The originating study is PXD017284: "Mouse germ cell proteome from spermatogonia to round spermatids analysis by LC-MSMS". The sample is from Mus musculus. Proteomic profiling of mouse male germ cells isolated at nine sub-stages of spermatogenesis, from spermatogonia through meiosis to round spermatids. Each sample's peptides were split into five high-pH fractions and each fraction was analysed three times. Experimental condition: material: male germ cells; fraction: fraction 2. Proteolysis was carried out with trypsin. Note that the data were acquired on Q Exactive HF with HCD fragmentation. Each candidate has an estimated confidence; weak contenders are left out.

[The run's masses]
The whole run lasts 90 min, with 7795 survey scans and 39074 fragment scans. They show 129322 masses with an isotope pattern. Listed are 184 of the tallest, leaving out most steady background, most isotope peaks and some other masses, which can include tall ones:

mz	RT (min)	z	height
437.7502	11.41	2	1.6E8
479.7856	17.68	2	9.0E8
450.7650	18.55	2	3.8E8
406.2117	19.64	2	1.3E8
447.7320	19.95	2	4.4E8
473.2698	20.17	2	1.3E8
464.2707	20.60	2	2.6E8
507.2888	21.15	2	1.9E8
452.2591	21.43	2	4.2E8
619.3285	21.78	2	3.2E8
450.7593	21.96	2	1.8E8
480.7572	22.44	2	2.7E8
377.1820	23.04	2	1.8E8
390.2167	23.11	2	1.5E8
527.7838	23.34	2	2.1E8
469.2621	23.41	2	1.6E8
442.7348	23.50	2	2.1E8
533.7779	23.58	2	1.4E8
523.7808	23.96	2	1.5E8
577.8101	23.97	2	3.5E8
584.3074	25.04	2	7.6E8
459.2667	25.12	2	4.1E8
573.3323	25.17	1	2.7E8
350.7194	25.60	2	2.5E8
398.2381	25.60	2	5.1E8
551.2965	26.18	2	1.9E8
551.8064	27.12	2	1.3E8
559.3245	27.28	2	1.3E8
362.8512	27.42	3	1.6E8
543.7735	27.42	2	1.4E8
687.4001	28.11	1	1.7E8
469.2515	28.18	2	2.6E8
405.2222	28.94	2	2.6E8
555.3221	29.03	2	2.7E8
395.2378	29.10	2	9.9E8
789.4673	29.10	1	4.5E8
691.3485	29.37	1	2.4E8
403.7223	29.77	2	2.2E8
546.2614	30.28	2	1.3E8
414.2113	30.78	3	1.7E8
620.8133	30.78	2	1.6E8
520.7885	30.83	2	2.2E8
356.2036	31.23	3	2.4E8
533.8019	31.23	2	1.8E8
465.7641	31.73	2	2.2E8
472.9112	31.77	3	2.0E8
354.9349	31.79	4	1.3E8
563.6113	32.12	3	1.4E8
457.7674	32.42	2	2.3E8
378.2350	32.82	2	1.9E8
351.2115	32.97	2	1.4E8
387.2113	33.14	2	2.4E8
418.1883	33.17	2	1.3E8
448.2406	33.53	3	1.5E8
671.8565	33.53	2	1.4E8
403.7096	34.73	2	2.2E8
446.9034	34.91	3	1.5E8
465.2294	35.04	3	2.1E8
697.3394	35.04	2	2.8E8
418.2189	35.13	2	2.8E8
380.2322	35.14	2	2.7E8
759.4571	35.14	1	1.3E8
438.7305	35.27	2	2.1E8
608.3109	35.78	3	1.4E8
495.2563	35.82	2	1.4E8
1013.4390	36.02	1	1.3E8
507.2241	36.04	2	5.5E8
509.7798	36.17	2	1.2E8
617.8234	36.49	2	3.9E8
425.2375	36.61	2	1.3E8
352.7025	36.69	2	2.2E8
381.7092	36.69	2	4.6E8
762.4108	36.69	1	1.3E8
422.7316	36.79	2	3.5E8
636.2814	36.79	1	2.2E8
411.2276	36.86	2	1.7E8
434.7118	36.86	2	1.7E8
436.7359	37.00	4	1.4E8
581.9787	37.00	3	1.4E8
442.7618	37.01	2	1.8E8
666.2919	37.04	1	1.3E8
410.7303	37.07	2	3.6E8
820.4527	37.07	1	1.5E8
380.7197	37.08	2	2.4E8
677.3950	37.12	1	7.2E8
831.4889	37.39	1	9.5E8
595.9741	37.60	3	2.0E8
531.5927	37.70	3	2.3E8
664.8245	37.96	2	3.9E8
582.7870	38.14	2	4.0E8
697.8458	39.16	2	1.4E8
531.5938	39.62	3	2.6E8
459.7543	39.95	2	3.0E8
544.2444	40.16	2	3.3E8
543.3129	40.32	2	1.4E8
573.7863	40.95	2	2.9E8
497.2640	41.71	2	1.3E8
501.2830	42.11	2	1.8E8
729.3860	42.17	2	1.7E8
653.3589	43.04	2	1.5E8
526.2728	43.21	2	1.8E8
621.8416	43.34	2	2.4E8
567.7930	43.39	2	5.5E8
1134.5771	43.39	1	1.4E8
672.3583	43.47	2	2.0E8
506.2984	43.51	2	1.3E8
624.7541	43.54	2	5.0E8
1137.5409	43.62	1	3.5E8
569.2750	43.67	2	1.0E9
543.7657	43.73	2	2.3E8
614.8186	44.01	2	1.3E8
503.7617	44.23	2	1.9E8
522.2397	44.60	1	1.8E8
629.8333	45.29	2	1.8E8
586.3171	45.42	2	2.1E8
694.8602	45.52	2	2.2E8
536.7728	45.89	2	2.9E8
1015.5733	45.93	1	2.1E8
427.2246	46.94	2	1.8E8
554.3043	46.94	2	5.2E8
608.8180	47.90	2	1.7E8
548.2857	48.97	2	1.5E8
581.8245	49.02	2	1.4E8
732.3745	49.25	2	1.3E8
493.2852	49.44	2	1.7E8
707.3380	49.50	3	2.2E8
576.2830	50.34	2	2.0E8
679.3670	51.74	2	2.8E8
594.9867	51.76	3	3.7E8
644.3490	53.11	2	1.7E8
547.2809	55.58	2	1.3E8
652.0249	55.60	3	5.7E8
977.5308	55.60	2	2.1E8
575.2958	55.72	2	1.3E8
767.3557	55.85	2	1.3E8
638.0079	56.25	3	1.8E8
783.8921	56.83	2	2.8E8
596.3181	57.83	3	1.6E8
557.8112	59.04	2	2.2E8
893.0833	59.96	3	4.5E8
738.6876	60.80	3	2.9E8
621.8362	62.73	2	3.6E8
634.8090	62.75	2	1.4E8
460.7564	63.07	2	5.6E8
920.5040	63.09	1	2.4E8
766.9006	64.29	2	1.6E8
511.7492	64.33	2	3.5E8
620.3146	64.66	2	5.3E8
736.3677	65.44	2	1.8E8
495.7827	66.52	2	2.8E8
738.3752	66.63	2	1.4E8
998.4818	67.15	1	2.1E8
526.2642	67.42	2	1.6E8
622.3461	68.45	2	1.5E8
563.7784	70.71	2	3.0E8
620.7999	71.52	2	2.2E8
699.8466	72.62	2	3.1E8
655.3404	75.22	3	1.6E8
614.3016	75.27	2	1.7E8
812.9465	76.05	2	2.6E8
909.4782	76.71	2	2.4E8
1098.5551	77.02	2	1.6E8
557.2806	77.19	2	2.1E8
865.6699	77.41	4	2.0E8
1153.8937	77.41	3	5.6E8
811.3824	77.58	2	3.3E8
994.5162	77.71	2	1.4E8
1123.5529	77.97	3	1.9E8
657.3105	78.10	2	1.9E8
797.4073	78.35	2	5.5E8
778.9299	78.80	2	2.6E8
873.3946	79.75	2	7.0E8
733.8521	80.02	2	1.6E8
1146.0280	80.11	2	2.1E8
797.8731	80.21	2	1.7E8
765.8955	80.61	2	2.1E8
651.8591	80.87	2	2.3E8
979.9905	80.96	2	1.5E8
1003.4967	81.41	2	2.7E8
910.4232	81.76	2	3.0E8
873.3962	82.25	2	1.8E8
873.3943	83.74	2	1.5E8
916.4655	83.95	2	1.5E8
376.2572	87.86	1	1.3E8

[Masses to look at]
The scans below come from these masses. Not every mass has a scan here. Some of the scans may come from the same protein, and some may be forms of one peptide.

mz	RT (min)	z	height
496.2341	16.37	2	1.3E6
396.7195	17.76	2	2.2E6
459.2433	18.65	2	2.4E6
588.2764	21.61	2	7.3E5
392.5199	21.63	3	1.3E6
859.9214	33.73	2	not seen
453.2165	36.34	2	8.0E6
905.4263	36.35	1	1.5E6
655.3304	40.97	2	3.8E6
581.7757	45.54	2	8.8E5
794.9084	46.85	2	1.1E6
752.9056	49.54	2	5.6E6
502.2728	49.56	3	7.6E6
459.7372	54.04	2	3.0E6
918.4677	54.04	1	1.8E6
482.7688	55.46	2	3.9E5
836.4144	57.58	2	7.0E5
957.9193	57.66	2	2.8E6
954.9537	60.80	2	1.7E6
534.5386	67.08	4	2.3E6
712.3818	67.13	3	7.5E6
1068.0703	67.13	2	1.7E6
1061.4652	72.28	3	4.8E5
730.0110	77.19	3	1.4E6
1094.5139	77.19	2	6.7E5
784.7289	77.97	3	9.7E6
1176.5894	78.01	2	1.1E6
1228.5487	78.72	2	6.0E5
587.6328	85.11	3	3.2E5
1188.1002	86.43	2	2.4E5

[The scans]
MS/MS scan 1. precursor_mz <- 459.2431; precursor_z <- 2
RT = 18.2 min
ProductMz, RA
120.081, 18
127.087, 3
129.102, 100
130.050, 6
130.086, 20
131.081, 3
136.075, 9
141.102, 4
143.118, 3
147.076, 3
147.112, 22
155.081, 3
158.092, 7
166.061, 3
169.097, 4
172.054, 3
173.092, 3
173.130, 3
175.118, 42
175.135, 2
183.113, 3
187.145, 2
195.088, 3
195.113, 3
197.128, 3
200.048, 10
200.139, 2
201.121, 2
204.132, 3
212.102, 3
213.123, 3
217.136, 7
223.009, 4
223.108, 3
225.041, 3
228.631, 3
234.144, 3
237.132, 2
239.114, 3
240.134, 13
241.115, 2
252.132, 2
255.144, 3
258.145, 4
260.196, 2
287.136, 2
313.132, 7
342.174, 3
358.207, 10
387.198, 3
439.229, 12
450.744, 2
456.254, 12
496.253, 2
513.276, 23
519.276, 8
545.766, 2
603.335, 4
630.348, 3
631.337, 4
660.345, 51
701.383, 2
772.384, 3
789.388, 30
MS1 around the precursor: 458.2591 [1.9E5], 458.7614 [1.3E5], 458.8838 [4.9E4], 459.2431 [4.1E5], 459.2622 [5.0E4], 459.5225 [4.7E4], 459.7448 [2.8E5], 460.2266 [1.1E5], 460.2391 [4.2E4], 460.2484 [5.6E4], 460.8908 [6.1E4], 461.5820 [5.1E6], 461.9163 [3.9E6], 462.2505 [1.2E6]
Ranked matches:
#1 KEFGPPSR (near certain, 99%)
Peak identities:
imm. F	120.081
GP-CO internal	127.087
GP internal	155.081
y1-NH3	158.092
y1	175.118
PP internal	195.113
b4-NH3++	223.108
y4++	228.631
b2-H2O	240.134
b2-NH3	241.115
GPP internal	252.132
b2	258.145
y3-NH3	342.174
b3-H2O	387.198
y4-NH3	439.229
y4	456.254
y5-NH3	496.253
y5	513.276
y6	660.345
y7	789.388

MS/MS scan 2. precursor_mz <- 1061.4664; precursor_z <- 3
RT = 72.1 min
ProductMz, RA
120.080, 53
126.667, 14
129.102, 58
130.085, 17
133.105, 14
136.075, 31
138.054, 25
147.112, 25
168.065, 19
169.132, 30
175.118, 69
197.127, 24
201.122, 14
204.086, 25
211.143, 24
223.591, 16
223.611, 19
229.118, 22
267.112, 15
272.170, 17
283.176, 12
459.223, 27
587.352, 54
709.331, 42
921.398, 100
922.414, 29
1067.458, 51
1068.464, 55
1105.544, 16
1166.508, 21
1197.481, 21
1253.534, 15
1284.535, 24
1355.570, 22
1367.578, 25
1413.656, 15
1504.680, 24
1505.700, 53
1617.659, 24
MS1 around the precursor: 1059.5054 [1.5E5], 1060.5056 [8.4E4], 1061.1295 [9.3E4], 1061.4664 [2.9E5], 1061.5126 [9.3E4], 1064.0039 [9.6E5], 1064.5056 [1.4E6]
Ranked matches:
#1 KGSQMSTDTMVSNPVFDASEFPDNYEAGR picked at isotope +2 (very likely, 90%)
Peak identities:
imm. F	120.080
imm. Y	136.075
PV-CO internal	169.132
y1	175.118
PV internal	197.127
PVFD internal	459.223
y8	921.398
y9	1068.464
b11	1166.508
b12	1253.534
y11	1284.535
y12	1355.570
b13	1367.578
y14	1617.659

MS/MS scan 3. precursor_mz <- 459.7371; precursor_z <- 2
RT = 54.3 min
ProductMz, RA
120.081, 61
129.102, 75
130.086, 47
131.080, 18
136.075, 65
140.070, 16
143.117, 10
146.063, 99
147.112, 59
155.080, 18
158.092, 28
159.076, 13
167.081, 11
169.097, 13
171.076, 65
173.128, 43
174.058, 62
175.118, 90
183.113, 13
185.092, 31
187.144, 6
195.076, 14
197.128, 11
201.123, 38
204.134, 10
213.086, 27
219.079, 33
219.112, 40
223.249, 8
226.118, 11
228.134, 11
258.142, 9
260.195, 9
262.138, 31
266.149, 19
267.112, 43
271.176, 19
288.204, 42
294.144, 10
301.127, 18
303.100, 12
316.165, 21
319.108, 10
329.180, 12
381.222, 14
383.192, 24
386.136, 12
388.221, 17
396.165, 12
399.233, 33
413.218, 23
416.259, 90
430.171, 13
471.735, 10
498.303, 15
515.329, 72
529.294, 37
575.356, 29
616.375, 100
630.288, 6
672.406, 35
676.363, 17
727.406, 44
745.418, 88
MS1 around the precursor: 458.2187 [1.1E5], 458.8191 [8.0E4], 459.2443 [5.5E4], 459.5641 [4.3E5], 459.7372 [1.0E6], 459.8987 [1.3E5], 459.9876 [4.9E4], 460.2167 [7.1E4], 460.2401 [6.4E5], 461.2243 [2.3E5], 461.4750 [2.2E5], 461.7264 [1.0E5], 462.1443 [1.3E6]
Ranked matches:
#1 [Acetyl]-METVQLR (near certain, 99%)
Peak identities:
a1	146.063
y1-NH3	158.092
TV-CO internal	173.128
b1	174.058
y1	175.118
TV-H2O internal	183.113
TV internal	201.123
VQ internal	228.134
y2-NH3	271.176
y2	288.204
b2	303.100
TVQ internal	329.180
b3-H2O	386.136
y3-NH3	399.233
y3	416.259
y4-NH3	498.303
y4	515.329
y5	616.375
y6-H2O	727.406
y6	745.418

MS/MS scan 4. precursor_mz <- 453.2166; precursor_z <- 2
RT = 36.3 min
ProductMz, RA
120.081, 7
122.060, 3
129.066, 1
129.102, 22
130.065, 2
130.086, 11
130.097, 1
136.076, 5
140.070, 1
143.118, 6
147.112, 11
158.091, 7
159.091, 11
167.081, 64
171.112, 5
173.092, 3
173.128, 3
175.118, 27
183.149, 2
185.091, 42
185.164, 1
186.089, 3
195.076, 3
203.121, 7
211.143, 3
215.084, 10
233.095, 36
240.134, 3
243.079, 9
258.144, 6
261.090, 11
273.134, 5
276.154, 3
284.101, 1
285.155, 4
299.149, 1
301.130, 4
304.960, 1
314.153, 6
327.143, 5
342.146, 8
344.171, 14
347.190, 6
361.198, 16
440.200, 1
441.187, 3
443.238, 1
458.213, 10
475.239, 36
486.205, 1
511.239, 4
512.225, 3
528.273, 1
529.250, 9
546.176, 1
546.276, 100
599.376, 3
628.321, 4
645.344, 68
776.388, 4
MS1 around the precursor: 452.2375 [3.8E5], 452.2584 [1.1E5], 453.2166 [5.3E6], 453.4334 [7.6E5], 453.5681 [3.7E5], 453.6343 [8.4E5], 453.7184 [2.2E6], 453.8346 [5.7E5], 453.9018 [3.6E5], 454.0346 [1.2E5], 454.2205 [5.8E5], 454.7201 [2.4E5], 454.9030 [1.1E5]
Ranked matches:
#1 EMVANWR (near certain, 99%)
Peak identities:
VA-CO internal	143.118
y1-NH3	158.091
imm. W	159.091
VA internal	171.112
y1	175.118
a2	233.095
b2-H2O	243.079
b2	261.090
NW-CO internal	273.134
VAN internal	285.155
NW internal	301.130
b3-H2O	342.146
y2-NH3	344.171
y2	361.198
y3-NH3	458.213
y3	475.239
y4-NH3	529.250
y4	546.276
y5-NH3	628.321
y5	645.344
y6	776.388

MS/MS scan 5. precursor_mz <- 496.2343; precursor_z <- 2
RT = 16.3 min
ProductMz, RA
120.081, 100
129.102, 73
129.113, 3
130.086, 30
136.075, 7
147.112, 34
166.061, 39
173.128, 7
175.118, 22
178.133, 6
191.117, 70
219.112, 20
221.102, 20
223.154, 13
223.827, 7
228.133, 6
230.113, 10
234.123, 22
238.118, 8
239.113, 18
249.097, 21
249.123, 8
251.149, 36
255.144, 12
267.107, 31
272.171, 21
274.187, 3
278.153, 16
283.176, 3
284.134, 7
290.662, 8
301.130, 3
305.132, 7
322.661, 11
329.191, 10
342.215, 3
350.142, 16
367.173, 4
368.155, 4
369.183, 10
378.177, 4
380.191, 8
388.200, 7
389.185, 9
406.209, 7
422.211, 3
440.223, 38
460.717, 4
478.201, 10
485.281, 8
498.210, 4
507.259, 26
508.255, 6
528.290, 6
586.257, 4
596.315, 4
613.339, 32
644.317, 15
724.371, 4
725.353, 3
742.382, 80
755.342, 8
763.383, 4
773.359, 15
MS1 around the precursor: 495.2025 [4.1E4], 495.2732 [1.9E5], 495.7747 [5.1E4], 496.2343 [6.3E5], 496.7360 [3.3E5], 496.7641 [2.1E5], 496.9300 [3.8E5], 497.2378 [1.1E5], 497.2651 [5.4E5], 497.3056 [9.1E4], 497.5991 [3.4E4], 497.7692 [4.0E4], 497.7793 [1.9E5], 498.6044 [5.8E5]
Ranked matches:
#1 AFEHTQMK (near certain, 99%)
Peak identities:
imm. F	120.081
y1-H2O	129.102
y1-NH3	130.086
y1	147.112
a2	191.117
b2	219.112
y2	278.153
y5++	322.661
EHT-H2O internal	350.142
HTQ internal	367.173
EHT internal	368.155
y6-H2O++	378.177
y3-H2O	388.200
y3-NH3	389.185
y3	406.209
y7++	460.717
HTQM internal	498.210
y4	507.259
b5	586.257
y5	644.317
y6-H2O	755.342
y6	773.359

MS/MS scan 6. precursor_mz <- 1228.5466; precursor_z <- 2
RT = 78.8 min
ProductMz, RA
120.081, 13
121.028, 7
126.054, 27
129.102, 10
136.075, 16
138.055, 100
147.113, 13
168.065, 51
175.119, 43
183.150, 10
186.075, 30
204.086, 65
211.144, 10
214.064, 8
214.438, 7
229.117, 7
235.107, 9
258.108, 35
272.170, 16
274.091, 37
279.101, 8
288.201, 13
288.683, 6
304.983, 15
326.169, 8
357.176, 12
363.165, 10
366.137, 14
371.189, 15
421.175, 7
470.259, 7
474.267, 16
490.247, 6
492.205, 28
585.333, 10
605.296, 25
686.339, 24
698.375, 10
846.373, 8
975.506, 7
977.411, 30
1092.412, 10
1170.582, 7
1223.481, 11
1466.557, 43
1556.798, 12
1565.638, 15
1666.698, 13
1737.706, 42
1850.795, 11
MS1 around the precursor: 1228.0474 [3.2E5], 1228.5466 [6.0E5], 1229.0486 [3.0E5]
Ranked matches:
#1 AYQELLATVNEMDMC[Carbamidomethyl]PDEAVR picked at isotope +1 (near certain, 99%)
Peak identities:
imm. Y	136.075
y1	175.119
b2	235.107
b3	363.165
QEL internal	371.189
y4	474.267
b4	492.205
b5	605.296
y6	686.339
y7	846.373
y8	977.411
y10	1223.481
y12	1466.557
y13	1565.638
y14	1666.698
y15	1737.706
y16	1850.795

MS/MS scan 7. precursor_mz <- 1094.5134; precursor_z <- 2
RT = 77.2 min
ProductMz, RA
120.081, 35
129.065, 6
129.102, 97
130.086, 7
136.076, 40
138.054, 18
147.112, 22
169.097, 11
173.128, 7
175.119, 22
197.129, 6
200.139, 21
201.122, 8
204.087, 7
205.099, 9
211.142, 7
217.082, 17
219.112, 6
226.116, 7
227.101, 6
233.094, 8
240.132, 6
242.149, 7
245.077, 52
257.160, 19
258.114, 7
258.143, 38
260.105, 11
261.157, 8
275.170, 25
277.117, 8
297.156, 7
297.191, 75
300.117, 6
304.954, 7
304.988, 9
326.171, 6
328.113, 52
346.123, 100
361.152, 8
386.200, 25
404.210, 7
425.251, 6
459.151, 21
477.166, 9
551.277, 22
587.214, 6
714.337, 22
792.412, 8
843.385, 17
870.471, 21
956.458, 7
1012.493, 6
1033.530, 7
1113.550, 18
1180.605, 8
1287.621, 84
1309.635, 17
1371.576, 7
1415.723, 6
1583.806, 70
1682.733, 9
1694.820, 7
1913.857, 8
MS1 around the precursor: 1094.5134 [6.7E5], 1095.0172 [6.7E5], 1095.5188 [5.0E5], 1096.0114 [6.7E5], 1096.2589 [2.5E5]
Ranked matches:
#1 DETMQPAKPSFLEYFEQK (near certain, 99%)
Peak identities:
imm. F	120.081
y1-H2O	129.102
y1-NH3	130.086
imm. Y	136.076
y1	147.112
PA internal	169.097
AK internal	200.139
TM-CO internal	205.099
a2	217.082
QP internal	226.116
TM internal	233.094
b2	245.077
y2-H2O	257.160
y2-NH3	258.143
MQ internal	260.105
FL internal	261.157
y2	275.170
FE internal	277.117
QPA internal	297.156
PAK internal	297.191
b3-H2O	328.113
b3	346.123
TMQ internal	361.152
y3-H2O	386.200
y3	404.210
QPAK internal	425.251
b4-H2O	459.151
b4	477.166
y4	551.277
b5-H2O	587.214
y5	714.337
y13++	792.412
y6	843.385
y7	956.458
y10	1287.621
y11	1415.723
y13	1583.806
y14-NH3	1694.820
b16	1913.857

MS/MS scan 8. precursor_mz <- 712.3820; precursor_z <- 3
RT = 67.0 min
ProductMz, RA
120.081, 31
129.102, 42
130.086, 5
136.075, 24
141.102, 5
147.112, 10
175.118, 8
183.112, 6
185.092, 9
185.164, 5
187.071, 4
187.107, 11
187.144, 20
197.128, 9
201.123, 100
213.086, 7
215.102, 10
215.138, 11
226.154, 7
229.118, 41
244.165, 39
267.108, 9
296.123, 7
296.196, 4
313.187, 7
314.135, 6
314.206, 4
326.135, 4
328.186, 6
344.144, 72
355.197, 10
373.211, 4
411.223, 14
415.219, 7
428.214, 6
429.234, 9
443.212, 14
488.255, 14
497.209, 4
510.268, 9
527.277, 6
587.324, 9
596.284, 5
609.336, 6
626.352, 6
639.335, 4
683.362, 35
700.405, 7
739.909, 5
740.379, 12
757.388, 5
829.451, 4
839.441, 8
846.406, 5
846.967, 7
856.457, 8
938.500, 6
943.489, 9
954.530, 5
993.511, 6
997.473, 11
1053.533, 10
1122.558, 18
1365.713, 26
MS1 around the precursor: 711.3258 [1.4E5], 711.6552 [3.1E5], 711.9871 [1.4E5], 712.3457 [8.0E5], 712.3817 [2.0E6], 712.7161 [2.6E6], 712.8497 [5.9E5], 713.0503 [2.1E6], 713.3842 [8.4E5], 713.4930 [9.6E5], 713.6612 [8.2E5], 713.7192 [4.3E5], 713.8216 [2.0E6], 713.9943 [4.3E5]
Ranked matches:
#1 DLDVITIPSKDVVMVHEPK (near certain, 99%)
Peak identities:
y1-H2O	129.102
y1-NH3	130.086
y1	147.112
PS internal	185.092
y3++	187.107
IT-CO internal	187.144
IT-H2O internal	197.128
a2	201.123
DV internal	215.102
IT internal	215.138
y2-H2O	226.154
b2	229.118
y2	244.165
HE internal	267.108
VIT-H2O internal	296.196
PSK internal	313.187
VIT internal	314.206
b3-H2O	326.135
LDV internal	328.186
b3	344.144
y3-H2O	355.197
y3	373.211
y7-H2O++	411.223
a4	415.219
PSKD internal	428.214
DVIT internal	429.234
b4	443.212
y4	510.268
y9++	527.277
y5	609.336
PSKDVV internal	626.352
b6-H2O	639.335
y12++	683.362
y13++	739.909
y6	740.379
y7	839.441
y15++	846.967
y8	938.500
y9	1053.533
y12	1365.713

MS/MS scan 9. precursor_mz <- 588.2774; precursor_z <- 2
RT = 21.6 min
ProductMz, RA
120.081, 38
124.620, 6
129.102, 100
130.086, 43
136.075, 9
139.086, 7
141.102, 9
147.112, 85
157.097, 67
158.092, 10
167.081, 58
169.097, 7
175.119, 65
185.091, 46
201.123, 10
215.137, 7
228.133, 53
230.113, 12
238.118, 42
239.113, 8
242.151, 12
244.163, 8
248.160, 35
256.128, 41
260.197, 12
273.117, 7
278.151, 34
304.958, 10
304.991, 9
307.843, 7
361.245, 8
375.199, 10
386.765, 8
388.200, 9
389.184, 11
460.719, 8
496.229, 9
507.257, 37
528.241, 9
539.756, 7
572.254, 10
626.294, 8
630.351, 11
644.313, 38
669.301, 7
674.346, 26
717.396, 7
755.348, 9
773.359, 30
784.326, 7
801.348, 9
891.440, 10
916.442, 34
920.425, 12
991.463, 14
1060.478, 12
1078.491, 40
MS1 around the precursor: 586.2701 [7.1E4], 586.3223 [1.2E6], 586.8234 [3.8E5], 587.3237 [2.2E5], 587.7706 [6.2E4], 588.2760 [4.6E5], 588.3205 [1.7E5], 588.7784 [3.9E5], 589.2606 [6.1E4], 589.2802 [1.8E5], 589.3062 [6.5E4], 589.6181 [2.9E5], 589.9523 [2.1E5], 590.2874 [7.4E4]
Relative to scan 5, the neutral mass is about 184.09 Da heavier. The peaks in common include scan 5's y1, y2, y4, y5, y6 and y7++.
Ranked matches:
#1 PSAFEHTQMK (near certain, 99%)
Peak identities:
imm. F	120.081
y1-H2O	129.102
y1-NH3	130.086
y1	147.112
a2	157.097
b2-H2O	167.081
b2	185.091
a3	228.133
TQ internal	230.113
b3-H2O	238.118
HT internal	239.113
b3	256.128
y2	278.151
y3-H2O	388.200
y3-NH3	389.184
y7++	460.719
y8++	496.229
y4	507.257
y9++	539.756
y5	644.313
b6	669.301
y6-H2O	755.348
y6	773.359
y7	920.425
y8	991.463
y9-H2O	1060.478
y9	1078.491

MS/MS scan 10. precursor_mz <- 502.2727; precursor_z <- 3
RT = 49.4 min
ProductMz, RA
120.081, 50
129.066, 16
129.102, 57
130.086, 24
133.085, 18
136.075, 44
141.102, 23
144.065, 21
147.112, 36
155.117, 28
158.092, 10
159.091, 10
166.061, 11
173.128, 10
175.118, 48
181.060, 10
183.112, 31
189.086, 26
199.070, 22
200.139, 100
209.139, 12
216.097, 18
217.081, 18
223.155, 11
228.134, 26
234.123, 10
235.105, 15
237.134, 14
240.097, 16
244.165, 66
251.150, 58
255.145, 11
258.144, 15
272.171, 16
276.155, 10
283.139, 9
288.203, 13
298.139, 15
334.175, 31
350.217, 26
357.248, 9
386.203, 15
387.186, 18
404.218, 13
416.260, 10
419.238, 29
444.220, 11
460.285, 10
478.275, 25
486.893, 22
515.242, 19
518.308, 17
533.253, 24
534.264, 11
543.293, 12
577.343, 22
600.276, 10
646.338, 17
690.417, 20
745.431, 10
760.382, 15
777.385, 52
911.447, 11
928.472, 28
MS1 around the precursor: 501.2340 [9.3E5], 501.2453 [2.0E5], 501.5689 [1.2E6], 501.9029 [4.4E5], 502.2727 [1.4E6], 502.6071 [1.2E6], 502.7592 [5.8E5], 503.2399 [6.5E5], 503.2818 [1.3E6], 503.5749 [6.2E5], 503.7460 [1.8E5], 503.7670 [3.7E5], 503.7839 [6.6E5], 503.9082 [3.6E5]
Ranked matches:
#1 NILHVPANLEQEK (near certain, 99%)
Peak identities:
y1-H2O	129.102
y1-NH3	130.086
y1	147.112
a2	200.139
b2	228.134
y2-H2O	258.144
y2	276.155
PAN internal	283.139
LHV internal	350.217
y3-H2O	386.203
y3-NH3	387.186
b4	478.275
y4-H2O	515.242
y4	533.253
b5	577.343
y5	646.338
b7	745.431
y6	760.382
y8-NH3	911.447
y8	928.472

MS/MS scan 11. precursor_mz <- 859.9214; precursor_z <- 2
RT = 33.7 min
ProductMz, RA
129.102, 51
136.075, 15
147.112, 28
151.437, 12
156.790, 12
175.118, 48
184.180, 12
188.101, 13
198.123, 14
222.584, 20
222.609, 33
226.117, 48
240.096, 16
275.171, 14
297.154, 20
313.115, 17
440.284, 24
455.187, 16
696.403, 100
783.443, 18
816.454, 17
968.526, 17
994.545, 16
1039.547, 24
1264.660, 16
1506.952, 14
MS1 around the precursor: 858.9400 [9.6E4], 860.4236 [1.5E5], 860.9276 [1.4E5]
Ranked matches:
#1 [Gln->pyro-Glu]-QQNTPQAANSPPNIGAK (near certain, 99%)
Peak identities:
y1-H2O	129.102
y1	147.112
b2	240.096
y3	275.171
PQA internal	297.154
b4	455.187
y7	696.403
y8	783.443
y10	968.526
y11	1039.547
y13	1264.660

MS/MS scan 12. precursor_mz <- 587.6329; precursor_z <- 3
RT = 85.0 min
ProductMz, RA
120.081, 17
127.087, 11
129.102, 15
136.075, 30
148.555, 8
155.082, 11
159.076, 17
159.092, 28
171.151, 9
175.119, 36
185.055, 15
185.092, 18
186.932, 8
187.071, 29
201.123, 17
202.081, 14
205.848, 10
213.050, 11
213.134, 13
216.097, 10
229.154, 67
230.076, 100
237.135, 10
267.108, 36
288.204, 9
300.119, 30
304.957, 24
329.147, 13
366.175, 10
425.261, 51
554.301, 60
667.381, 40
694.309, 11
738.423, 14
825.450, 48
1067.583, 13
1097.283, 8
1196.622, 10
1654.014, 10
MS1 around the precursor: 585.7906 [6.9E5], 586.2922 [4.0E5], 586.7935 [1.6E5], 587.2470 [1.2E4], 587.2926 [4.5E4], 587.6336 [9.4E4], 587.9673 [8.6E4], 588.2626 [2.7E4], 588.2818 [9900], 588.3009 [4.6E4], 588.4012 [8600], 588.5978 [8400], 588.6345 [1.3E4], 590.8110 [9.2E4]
Ranked matches:
#1 DNVVHELESALEHLR (near certain, 99%)
Peak identities:
SA internal	159.076
y1	175.119
a2	202.081
b2-NH3	213.050
y3++	213.134
b2	230.076
VH internal	237.135
HE internal	267.108
y2	288.204
b3	329.147
VHE internal	366.175
y3	425.261
y4	554.301
y5	667.381
b6	694.309
y6	738.423
y7	825.450
y9	1067.583
y10	1196.622

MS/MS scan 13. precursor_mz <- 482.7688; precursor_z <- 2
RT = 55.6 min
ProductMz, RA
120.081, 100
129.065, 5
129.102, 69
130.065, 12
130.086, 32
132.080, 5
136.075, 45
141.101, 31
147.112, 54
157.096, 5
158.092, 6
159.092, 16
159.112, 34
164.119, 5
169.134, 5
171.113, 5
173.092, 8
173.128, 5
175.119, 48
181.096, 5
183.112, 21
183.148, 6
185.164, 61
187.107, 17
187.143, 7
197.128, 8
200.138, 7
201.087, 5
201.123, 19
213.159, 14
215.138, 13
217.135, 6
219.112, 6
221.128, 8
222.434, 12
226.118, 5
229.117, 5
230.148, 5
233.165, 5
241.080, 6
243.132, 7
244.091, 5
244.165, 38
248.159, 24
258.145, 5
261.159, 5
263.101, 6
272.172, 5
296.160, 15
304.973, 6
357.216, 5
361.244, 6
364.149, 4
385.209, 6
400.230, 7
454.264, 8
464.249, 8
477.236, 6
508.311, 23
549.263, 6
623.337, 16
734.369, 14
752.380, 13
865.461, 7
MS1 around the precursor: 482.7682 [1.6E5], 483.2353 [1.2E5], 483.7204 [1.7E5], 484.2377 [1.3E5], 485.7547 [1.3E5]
Ranked matches:
#1 VLEN[Deamidated]FLTK (near certain, 99%)
Peak identities:
imm. F	120.081
y1-H2O	129.102
y1-NH3	130.086
y1	147.112
a2	185.164
b2	213.159
y2-H2O	230.148
y2	248.159
y3	361.244
N[Deamidated]FLT internal	477.236
y4	508.311
y5	623.337
y6-H2O	734.369
y6	752.380
y7	865.461

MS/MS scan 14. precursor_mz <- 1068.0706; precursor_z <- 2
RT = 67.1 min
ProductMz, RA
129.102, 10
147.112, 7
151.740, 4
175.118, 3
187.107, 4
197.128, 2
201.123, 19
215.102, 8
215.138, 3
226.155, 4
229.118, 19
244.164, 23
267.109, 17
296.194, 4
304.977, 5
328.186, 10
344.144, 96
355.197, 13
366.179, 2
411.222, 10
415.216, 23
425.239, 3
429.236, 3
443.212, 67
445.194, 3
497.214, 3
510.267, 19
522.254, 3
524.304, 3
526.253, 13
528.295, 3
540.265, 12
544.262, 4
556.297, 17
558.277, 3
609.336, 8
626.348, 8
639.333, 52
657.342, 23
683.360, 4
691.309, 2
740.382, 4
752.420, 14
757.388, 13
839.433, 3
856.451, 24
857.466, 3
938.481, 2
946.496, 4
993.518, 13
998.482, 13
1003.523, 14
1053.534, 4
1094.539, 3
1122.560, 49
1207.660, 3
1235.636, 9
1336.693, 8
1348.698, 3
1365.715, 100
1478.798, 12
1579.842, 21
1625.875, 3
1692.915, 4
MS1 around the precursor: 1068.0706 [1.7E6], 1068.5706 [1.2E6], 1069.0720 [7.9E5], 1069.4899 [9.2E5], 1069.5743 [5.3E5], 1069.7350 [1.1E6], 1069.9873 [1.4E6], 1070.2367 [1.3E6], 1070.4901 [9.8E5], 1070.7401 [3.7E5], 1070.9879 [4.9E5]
Same neutral mass as scan 8, at another charge and at about the same time. The peaks in common include scan 8's y1, y2, y4, y5, y7, y9, y12 and y12++.
Ranked matches:
#1 DLDVITIPSKDVVMVHEPK (near certain, 99%)
Peak identities:
y1-H2O	129.102
y1	147.112
DV-CO internal	187.107
IT-H2O internal	197.128
a2	201.123
DV internal	215.102
IT internal	215.138
y2-H2O	226.155
b2	229.118
y2	244.164
HE internal	267.109
LDV internal	328.186
b3	344.144
y3-H2O	355.197
VHE internal	366.179
a4	415.216
DVIT internal	429.236
b4	443.212
MVHE internal	497.214
y4	510.267
b5	556.297
y5	609.336
PSKDVV internal	626.348
b6-H2O	639.333
b6	657.342
y12++	683.360
b7-H2O	752.420
y7	839.433
b17++	946.496
y9	1053.534
y12-NH3	1348.698
y12	1365.715
y13	1478.798
y14	1579.842
b15	1625.875
y15	1692.915

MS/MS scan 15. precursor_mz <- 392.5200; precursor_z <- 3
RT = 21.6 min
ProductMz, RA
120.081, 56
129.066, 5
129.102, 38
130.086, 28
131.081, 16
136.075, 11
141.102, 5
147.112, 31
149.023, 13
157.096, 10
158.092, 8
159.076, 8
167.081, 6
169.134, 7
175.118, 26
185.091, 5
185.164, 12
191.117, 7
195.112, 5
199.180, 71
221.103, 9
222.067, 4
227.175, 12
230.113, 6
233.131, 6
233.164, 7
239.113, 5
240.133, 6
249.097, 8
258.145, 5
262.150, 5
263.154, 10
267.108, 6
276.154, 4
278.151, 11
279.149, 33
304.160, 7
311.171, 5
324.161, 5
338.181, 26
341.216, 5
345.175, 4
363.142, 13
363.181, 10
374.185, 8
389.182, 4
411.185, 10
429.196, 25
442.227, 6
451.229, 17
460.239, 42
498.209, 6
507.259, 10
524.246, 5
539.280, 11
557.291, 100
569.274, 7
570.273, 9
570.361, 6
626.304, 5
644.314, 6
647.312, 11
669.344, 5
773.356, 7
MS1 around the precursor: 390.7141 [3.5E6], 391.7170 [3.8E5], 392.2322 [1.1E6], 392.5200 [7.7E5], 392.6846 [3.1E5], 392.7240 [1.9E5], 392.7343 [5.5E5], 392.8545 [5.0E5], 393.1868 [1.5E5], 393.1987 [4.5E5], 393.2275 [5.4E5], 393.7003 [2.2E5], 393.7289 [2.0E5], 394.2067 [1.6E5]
The same neutral mass as scan 9, at another charge and at about the same time. Shared peaks include scan 9's b2, y1, y2, y4, y5 and y6.
Ranked matches:
#1 PSAFEHTQMK (near certain, 99%)
Peak identities:
imm. F	120.081
y1-H2O	129.102
y1-NH3	130.086
y1	147.112
a2	157.096
b2-H2O	167.081
b2	185.091
y2	278.151
y3-NH3	389.182
HTQM internal	498.209
y4	507.259
y5-H2O	626.304
y5	644.314
y6	773.356

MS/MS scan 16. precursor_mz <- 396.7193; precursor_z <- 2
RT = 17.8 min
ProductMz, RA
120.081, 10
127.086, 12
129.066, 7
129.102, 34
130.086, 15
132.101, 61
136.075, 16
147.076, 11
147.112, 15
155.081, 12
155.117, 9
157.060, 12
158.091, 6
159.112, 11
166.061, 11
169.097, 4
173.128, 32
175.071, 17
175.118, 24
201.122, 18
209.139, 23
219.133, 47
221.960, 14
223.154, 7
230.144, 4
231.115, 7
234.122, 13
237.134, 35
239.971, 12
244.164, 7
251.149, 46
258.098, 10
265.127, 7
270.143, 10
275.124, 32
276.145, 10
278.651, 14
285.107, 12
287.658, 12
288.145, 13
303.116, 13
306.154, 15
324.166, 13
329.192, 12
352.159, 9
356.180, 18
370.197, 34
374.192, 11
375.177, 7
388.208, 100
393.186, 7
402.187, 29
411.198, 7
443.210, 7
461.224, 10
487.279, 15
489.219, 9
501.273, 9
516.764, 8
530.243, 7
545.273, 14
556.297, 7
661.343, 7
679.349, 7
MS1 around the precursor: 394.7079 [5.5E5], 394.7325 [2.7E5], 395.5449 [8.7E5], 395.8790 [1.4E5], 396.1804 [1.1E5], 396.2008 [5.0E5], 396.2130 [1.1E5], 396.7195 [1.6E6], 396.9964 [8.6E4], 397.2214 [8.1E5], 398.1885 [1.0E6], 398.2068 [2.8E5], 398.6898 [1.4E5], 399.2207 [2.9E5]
Ranked matches:
#1 LHHVSSL (near certain, 98%)
Peak identities:
y1	132.101
y2-H2O	201.122
y2	219.133
a2	223.154
b2	251.149
b5-H2O++	278.651
b5++	287.658
HVS-H2O internal	306.154
HVS internal	324.166
b3-H2O	370.197
HHV internal	374.192
b3	388.208
HVSS internal	411.198
HHVS internal	461.224
b4	487.279
b5-H2O	556.297
b6	661.343
y6	679.349

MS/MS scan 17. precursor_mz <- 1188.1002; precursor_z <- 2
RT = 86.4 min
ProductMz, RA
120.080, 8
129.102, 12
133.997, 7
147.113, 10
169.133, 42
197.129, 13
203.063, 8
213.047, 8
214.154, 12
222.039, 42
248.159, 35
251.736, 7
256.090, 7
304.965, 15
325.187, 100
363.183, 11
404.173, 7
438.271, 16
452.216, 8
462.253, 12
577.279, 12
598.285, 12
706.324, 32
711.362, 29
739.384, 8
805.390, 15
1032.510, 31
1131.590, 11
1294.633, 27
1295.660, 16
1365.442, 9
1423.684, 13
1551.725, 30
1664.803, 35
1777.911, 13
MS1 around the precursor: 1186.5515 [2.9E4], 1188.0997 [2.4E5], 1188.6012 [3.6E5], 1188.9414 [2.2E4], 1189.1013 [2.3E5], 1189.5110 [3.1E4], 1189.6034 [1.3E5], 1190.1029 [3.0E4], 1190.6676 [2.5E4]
Ranked matches:
#1 N[Deamidated]SAPVQILQEYVNLVEDVDTK (near certain, 98%)
Peak identities:
y1-H2O	129.102
y1	147.113
PV-CO internal	169.133
PV internal	197.129
b2	203.063
y2	248.159
b3-H2O	256.090
PVQ internal	325.187
y3	363.183
PVQI internal	438.271
b5-H2O	452.216
y4	462.253
y5	577.279
b6	598.285
y6	706.324
b7	711.362
y7	805.390
y9	1032.510
y10	1131.590
y11	1294.633
y12	1423.684
y13	1551.725
y14	1664.803
y15	1777.911

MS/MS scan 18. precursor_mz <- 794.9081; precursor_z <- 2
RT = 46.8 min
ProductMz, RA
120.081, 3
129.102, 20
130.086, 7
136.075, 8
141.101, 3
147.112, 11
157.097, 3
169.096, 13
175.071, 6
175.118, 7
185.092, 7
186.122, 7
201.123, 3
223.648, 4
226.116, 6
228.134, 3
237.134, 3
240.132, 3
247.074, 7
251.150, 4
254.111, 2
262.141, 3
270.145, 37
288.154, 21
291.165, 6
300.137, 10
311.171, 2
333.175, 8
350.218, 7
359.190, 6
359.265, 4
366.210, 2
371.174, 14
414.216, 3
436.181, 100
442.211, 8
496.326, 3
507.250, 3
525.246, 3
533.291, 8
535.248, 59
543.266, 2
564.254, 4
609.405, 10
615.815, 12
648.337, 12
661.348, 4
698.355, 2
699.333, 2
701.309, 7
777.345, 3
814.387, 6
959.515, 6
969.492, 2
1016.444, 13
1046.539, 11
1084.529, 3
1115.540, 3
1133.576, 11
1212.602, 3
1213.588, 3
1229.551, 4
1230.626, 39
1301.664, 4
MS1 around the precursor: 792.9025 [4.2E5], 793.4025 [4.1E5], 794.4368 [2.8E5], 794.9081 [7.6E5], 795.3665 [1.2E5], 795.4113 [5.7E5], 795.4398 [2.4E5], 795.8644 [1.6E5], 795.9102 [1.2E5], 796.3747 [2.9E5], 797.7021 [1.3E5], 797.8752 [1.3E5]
Ranked matches:
#1 SSIAPSSGQLQSIADK (near certain, 99%)
Peak identities:
y1-H2O	129.102
y1-NH3	130.086
y1	147.112
b2	175.071
y2	262.141
b3-H2O	270.145
b3	288.154
y3	333.175
b4	359.190
y5	533.291
y12++	615.815
y6	661.348
y9	959.515
y10	1046.539
y11	1133.576
y12-H2O	1212.602
y12-NH3	1213.588
y12	1230.626
y13	1301.664

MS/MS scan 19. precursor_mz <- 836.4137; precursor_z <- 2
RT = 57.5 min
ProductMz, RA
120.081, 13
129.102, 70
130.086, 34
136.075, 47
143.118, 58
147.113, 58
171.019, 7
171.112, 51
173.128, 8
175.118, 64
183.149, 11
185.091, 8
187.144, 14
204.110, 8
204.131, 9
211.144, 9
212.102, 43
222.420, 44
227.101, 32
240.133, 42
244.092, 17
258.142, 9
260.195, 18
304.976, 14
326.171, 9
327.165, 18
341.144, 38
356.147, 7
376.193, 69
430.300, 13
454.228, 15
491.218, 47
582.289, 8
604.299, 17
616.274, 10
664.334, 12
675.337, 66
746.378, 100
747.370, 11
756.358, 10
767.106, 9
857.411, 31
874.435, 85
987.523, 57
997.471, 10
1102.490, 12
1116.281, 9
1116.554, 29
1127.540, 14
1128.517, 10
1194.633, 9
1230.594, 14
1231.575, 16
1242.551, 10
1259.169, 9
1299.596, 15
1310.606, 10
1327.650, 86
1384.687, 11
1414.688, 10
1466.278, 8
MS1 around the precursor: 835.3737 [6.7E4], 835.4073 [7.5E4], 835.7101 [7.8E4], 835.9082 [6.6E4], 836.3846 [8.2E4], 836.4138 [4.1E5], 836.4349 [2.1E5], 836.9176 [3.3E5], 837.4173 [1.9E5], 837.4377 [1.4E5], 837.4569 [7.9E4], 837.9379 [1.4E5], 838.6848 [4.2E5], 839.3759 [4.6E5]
Ranked matches:
#1 GLSSPNELQAAIDSNR (near certain, 99%)
Peak identities:
a2	143.118
b2	171.112
y1	175.118
SP internal	185.091
PN internal	212.102
b3-H2O	240.133
NE internal	244.092
b3	258.142
b4-H2O	327.165
PNE internal	341.144
y3	376.193
PNEL internal	454.228
y4	491.218
PNELQ internal	582.289
y5	604.299
y12++	664.334
y6	675.337
y7	746.378
y8-NH3	857.411
y8	874.435
y9	987.523
y10	1116.554
y11	1230.594
y12	1327.650
y13	1414.688

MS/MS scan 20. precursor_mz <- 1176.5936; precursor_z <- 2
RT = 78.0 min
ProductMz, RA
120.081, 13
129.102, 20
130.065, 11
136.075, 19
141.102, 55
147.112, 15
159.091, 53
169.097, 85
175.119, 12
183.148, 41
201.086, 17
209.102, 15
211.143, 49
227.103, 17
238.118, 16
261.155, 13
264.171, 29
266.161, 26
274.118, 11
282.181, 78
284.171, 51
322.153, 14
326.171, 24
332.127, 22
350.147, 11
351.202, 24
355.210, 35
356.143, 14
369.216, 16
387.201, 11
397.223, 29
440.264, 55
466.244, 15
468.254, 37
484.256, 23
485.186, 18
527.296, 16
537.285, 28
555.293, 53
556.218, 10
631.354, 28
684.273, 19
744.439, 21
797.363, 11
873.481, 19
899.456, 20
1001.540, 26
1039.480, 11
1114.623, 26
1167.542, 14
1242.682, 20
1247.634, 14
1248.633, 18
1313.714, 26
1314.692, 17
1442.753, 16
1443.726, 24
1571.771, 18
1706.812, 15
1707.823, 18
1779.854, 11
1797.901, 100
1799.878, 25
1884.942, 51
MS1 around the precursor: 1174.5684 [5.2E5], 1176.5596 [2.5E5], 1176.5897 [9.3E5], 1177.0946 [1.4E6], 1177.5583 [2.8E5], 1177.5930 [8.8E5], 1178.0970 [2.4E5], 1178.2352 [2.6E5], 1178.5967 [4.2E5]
Ranked matches:
#1 APLWSPEEEAQLQELYLAHK (near certain, 99%)
Peak identities:
y1-H2O	129.102
imm. Y	136.075
a2	141.102
y1	147.112
imm. W	159.091
b2	169.097
PL-CO internal	183.148
EA internal	201.086
AH internal	209.102
PL internal	211.143
PE internal	227.103
b3-H2O	264.171
y2-H2O	266.161
WS internal	274.118
b3	282.181
y2	284.171
y3	355.210
PEE internal	356.143
LWS internal	387.201
PLW internal	397.223
a4	440.264
b4	468.254
PLWS internal	484.256
PEEE internal	485.186
a5	527.296
b5-H2O	537.285
b5	555.293
y5	631.354
y6	744.439
y7	873.481
y15++	899.456
y8	1001.540
b9	1039.480
y9	1114.623
y10	1242.682
y11	1313.714
y12	1442.753
y15	1797.901
y16	1884.942

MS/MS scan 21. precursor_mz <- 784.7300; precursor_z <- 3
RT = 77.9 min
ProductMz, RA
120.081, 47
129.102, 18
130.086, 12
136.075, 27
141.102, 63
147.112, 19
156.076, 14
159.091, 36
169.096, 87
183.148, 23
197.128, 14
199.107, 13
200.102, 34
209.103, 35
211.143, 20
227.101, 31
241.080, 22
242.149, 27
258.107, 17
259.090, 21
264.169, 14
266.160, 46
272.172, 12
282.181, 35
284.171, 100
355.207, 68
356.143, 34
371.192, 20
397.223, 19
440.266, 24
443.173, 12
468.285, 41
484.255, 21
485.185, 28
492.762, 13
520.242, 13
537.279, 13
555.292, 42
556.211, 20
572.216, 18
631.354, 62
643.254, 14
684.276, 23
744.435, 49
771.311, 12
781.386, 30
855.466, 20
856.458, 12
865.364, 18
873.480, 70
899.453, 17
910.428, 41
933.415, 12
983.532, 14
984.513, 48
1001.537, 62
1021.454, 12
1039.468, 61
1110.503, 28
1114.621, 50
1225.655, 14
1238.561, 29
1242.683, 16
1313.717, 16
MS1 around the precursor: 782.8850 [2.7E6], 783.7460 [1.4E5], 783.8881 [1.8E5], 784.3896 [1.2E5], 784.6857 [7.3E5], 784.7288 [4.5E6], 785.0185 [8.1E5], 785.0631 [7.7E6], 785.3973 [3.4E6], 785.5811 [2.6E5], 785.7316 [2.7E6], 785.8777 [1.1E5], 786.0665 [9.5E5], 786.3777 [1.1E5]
The same neutral mass as scan 20, in a different charge state and at about the same time. The peaks in common include scan 20's y5, y6, y7, y8, y9, y10, y11 and y15++.
Ranked matches:
#1 APLWSPEEEAQLQELYLAHK (likely, 80%)
#2 PALWSPEEEAQLQELYLAHK (long shot, 20%)
Peak identities, assuming the first:
y1-H2O	129.102
y1-NH3	130.086
imm. Y	136.075
a2	141.102
y1	147.112
imm. W	159.091
b2	169.096
PL-CO internal	183.148
PE-CO internal	199.107
AQ internal	200.102
AH internal	209.103
PL internal	211.143
PE internal	227.101
EE-H2O internal	241.080
QL internal	242.149
QE internal	258.107
EE internal	259.090
b3-H2O	264.169
y2-H2O	266.160
b3	282.181
y2	284.171
y3	355.207
PEE internal	356.143
LQE internal	371.192
PLW internal	397.223
SPEE internal	443.173
PLWS internal	484.255
PEEE internal	485.185
y8-NH3++	492.762
b5-H2O	537.279
b5	555.292
y5	631.354
PEEEAQ internal	684.276
y6	744.435
b7	781.386
y7-H2O	855.466
y7-NH3	856.458
y7	873.480
y15++	899.453
b8	910.428
y8-H2O	983.532
y8-NH3	984.513
y8	1001.537
b9-H2O	1021.454
b9	1039.468
b10	1110.503
y9	1114.621
y10-NH3	1225.655
b11	1238.561
y10	1242.683
y11	1313.717

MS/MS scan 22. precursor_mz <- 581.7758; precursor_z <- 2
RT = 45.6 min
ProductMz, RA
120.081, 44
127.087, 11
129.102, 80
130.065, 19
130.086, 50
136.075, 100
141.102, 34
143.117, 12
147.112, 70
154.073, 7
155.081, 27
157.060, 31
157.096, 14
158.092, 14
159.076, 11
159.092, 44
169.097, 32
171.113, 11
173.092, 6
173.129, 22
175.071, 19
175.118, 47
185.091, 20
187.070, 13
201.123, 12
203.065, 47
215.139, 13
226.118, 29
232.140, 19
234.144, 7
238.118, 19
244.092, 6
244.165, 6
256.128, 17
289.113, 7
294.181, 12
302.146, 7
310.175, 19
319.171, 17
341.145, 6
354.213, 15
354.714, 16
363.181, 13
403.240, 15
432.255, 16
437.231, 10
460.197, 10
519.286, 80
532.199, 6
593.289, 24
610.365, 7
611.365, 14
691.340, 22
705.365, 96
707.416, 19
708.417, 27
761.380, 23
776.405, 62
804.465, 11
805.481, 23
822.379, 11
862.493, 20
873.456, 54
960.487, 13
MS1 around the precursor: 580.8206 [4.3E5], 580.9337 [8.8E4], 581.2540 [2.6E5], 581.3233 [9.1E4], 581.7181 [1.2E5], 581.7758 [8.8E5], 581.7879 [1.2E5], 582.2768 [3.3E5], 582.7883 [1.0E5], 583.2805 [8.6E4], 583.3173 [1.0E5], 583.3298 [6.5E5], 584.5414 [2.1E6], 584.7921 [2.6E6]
Ranked matches:
#1 SDSPAWSLSGR (near certain, 99%)
Peak identities:
y1-NH3	158.092
imm. W	159.092
a2	175.071
y1	175.118
b2	203.065
y2	232.140
SPA-H2O internal	238.118
SPA internal	256.128
y3-NH3	302.146
y3	319.171
y4	432.255
y8++	437.231
y5	519.286
y6	705.365
y7	776.405
y8	873.456
y9	960.487

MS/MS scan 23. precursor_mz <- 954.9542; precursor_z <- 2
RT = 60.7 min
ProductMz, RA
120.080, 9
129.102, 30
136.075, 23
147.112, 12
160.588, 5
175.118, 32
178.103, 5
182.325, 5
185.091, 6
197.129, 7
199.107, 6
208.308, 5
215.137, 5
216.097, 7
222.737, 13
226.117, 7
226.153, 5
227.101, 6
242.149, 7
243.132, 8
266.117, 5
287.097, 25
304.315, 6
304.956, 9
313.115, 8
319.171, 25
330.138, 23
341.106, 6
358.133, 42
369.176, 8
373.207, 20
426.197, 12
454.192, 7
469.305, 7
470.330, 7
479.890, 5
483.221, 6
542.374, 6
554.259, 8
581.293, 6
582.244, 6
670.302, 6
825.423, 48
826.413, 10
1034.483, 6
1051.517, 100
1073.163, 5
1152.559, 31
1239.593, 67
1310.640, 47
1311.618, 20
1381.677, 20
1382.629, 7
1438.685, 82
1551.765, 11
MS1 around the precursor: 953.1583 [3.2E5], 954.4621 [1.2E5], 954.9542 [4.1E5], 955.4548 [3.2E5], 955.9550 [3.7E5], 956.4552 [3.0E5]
Ranked matches:
#1 GDNALGAASTPEPFYVGSR (near certain, 99%)
Peak identities:
imm. F	120.080
imm. Y	136.075
y1	175.118
TP internal	199.107
PE internal	227.101
ALG internal	242.149
b3	287.097
y3	319.171
a4	330.138
b4-NH3	341.106
b4	358.133
b5-NH3	454.192
y5	581.293
b7-NH3	582.244
b8	670.302
y7	825.423
y9-NH3	1034.483
y9	1051.517
y10	1152.559
y11	1239.593
y12	1310.640
y13	1381.677
y14	1438.685
y15	1551.765

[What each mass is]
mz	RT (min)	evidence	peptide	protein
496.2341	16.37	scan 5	AFEHTQMK	Bcap29
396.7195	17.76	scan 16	LHHVSSL	Wdr1
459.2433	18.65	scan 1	KEFGPPSR	Kif2a
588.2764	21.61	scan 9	PSAFEHTQMK	Bcap29
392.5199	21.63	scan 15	PSAFEHTQMK	Bcap29
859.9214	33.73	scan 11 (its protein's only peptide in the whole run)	[Gln->pyro-Glu]-QQNTPQAANSPPNIGAK	Kdm3a (rests on one peptide)
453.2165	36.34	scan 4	EMVANWR	Ralgapb
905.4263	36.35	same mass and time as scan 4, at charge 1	EMVANWR	Ralgapb
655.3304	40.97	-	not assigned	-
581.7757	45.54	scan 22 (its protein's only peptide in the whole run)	SDSPAWSLSGR	Prdm2 (rests on one peptide)
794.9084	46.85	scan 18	SSIAPSSGQLQSIADK	Kif27
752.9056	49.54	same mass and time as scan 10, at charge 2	NILHVPANLEQEK	Timeless
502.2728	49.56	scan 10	NILHVPANLEQEK	Timeless
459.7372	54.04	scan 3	[Acetyl]-METVQLR	Stk4
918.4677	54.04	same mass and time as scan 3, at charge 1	[Acetyl]-METVQLR	Stk4
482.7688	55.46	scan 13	VLEN[Deamidated]FLTK	Trim25
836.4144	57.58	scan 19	GLSSPNELQAAIDSNR	Arid3a
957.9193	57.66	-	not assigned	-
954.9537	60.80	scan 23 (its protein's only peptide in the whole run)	GDNALGAASTPEPFYVGSR	Mex3d (rests on one peptide)
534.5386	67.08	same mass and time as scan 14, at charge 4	DLDVITIPSKDVVMVHEPK	Kif2a
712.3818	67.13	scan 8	DLDVITIPSKDVVMVHEPK	Kif2a
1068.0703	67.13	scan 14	DLDVITIPSKDVVMVHEPK	Kif2a
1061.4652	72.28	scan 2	KGSQMSTDTMVSNPVFDASEFPDNYEAGR picked at isotope +2	Ralgapb
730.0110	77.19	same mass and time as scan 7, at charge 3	DETMQPAKPSFLEYFEQK	Stk4
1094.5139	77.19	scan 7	DETMQPAKPSFLEYFEQK	Stk4
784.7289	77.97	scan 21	APLWSPEEEAQLQELYLAHK (uncertain)	Timeless, if the peptide is right
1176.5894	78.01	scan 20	APLWSPEEEAQLQELYLAHK	Timeless
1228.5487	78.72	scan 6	AYQELLATVNEMDMC[Carbamidomethyl]PDEAVR picked at isotope +1	Timeless
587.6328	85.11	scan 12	DNVVHELESALEHLR	Kif27
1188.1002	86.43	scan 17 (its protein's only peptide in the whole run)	N[Deamidated]SAPVQILQEYVNLVEDVDTK	Vipas39 (rests on one peptide)

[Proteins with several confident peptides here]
- Scans 1, 8 and 14: 2 peptides of Kinesin-like protein KIF2A (Kif2a, P28740). These scans cover residues 146-153 and 241-259 of its 705 residues.
- Scans 2 and 4: 2 peptides of Ral GTPase-activating protein subunit beta (Ralgapb, Q8BQZ4). These scans cover residues 222-228 and 497-525 of its 1484 residues.
- Scans 3 and 7: 2 peptides of Serine/threonine-protein kinase 4 (Stk4, Q9JI11). These scans cover residues 1-7 and 385-402 of its 487 residues.
- Scans 5, 9 and 15: 2 peptides of B-cell receptor-associated protein 29 (Bcap29, Q61334). These scans cover residues 87-96 of its 240 residues.
- Scans 6, 10 and 20: 3 peptides of Protein timeless homolog (Timeless, Q9R1X4). These scans cover residues 165-177, 442-462 and 813-832 of its 1197 residues. Scan 21 may belong here too.
- Scans 12 and 18: 2 peptides of Kinesin-like protein KIF27 (Kif27, Q7M6Z4). These scans cover residues 1145-1159 and 1307-1322 of its 1394 residues.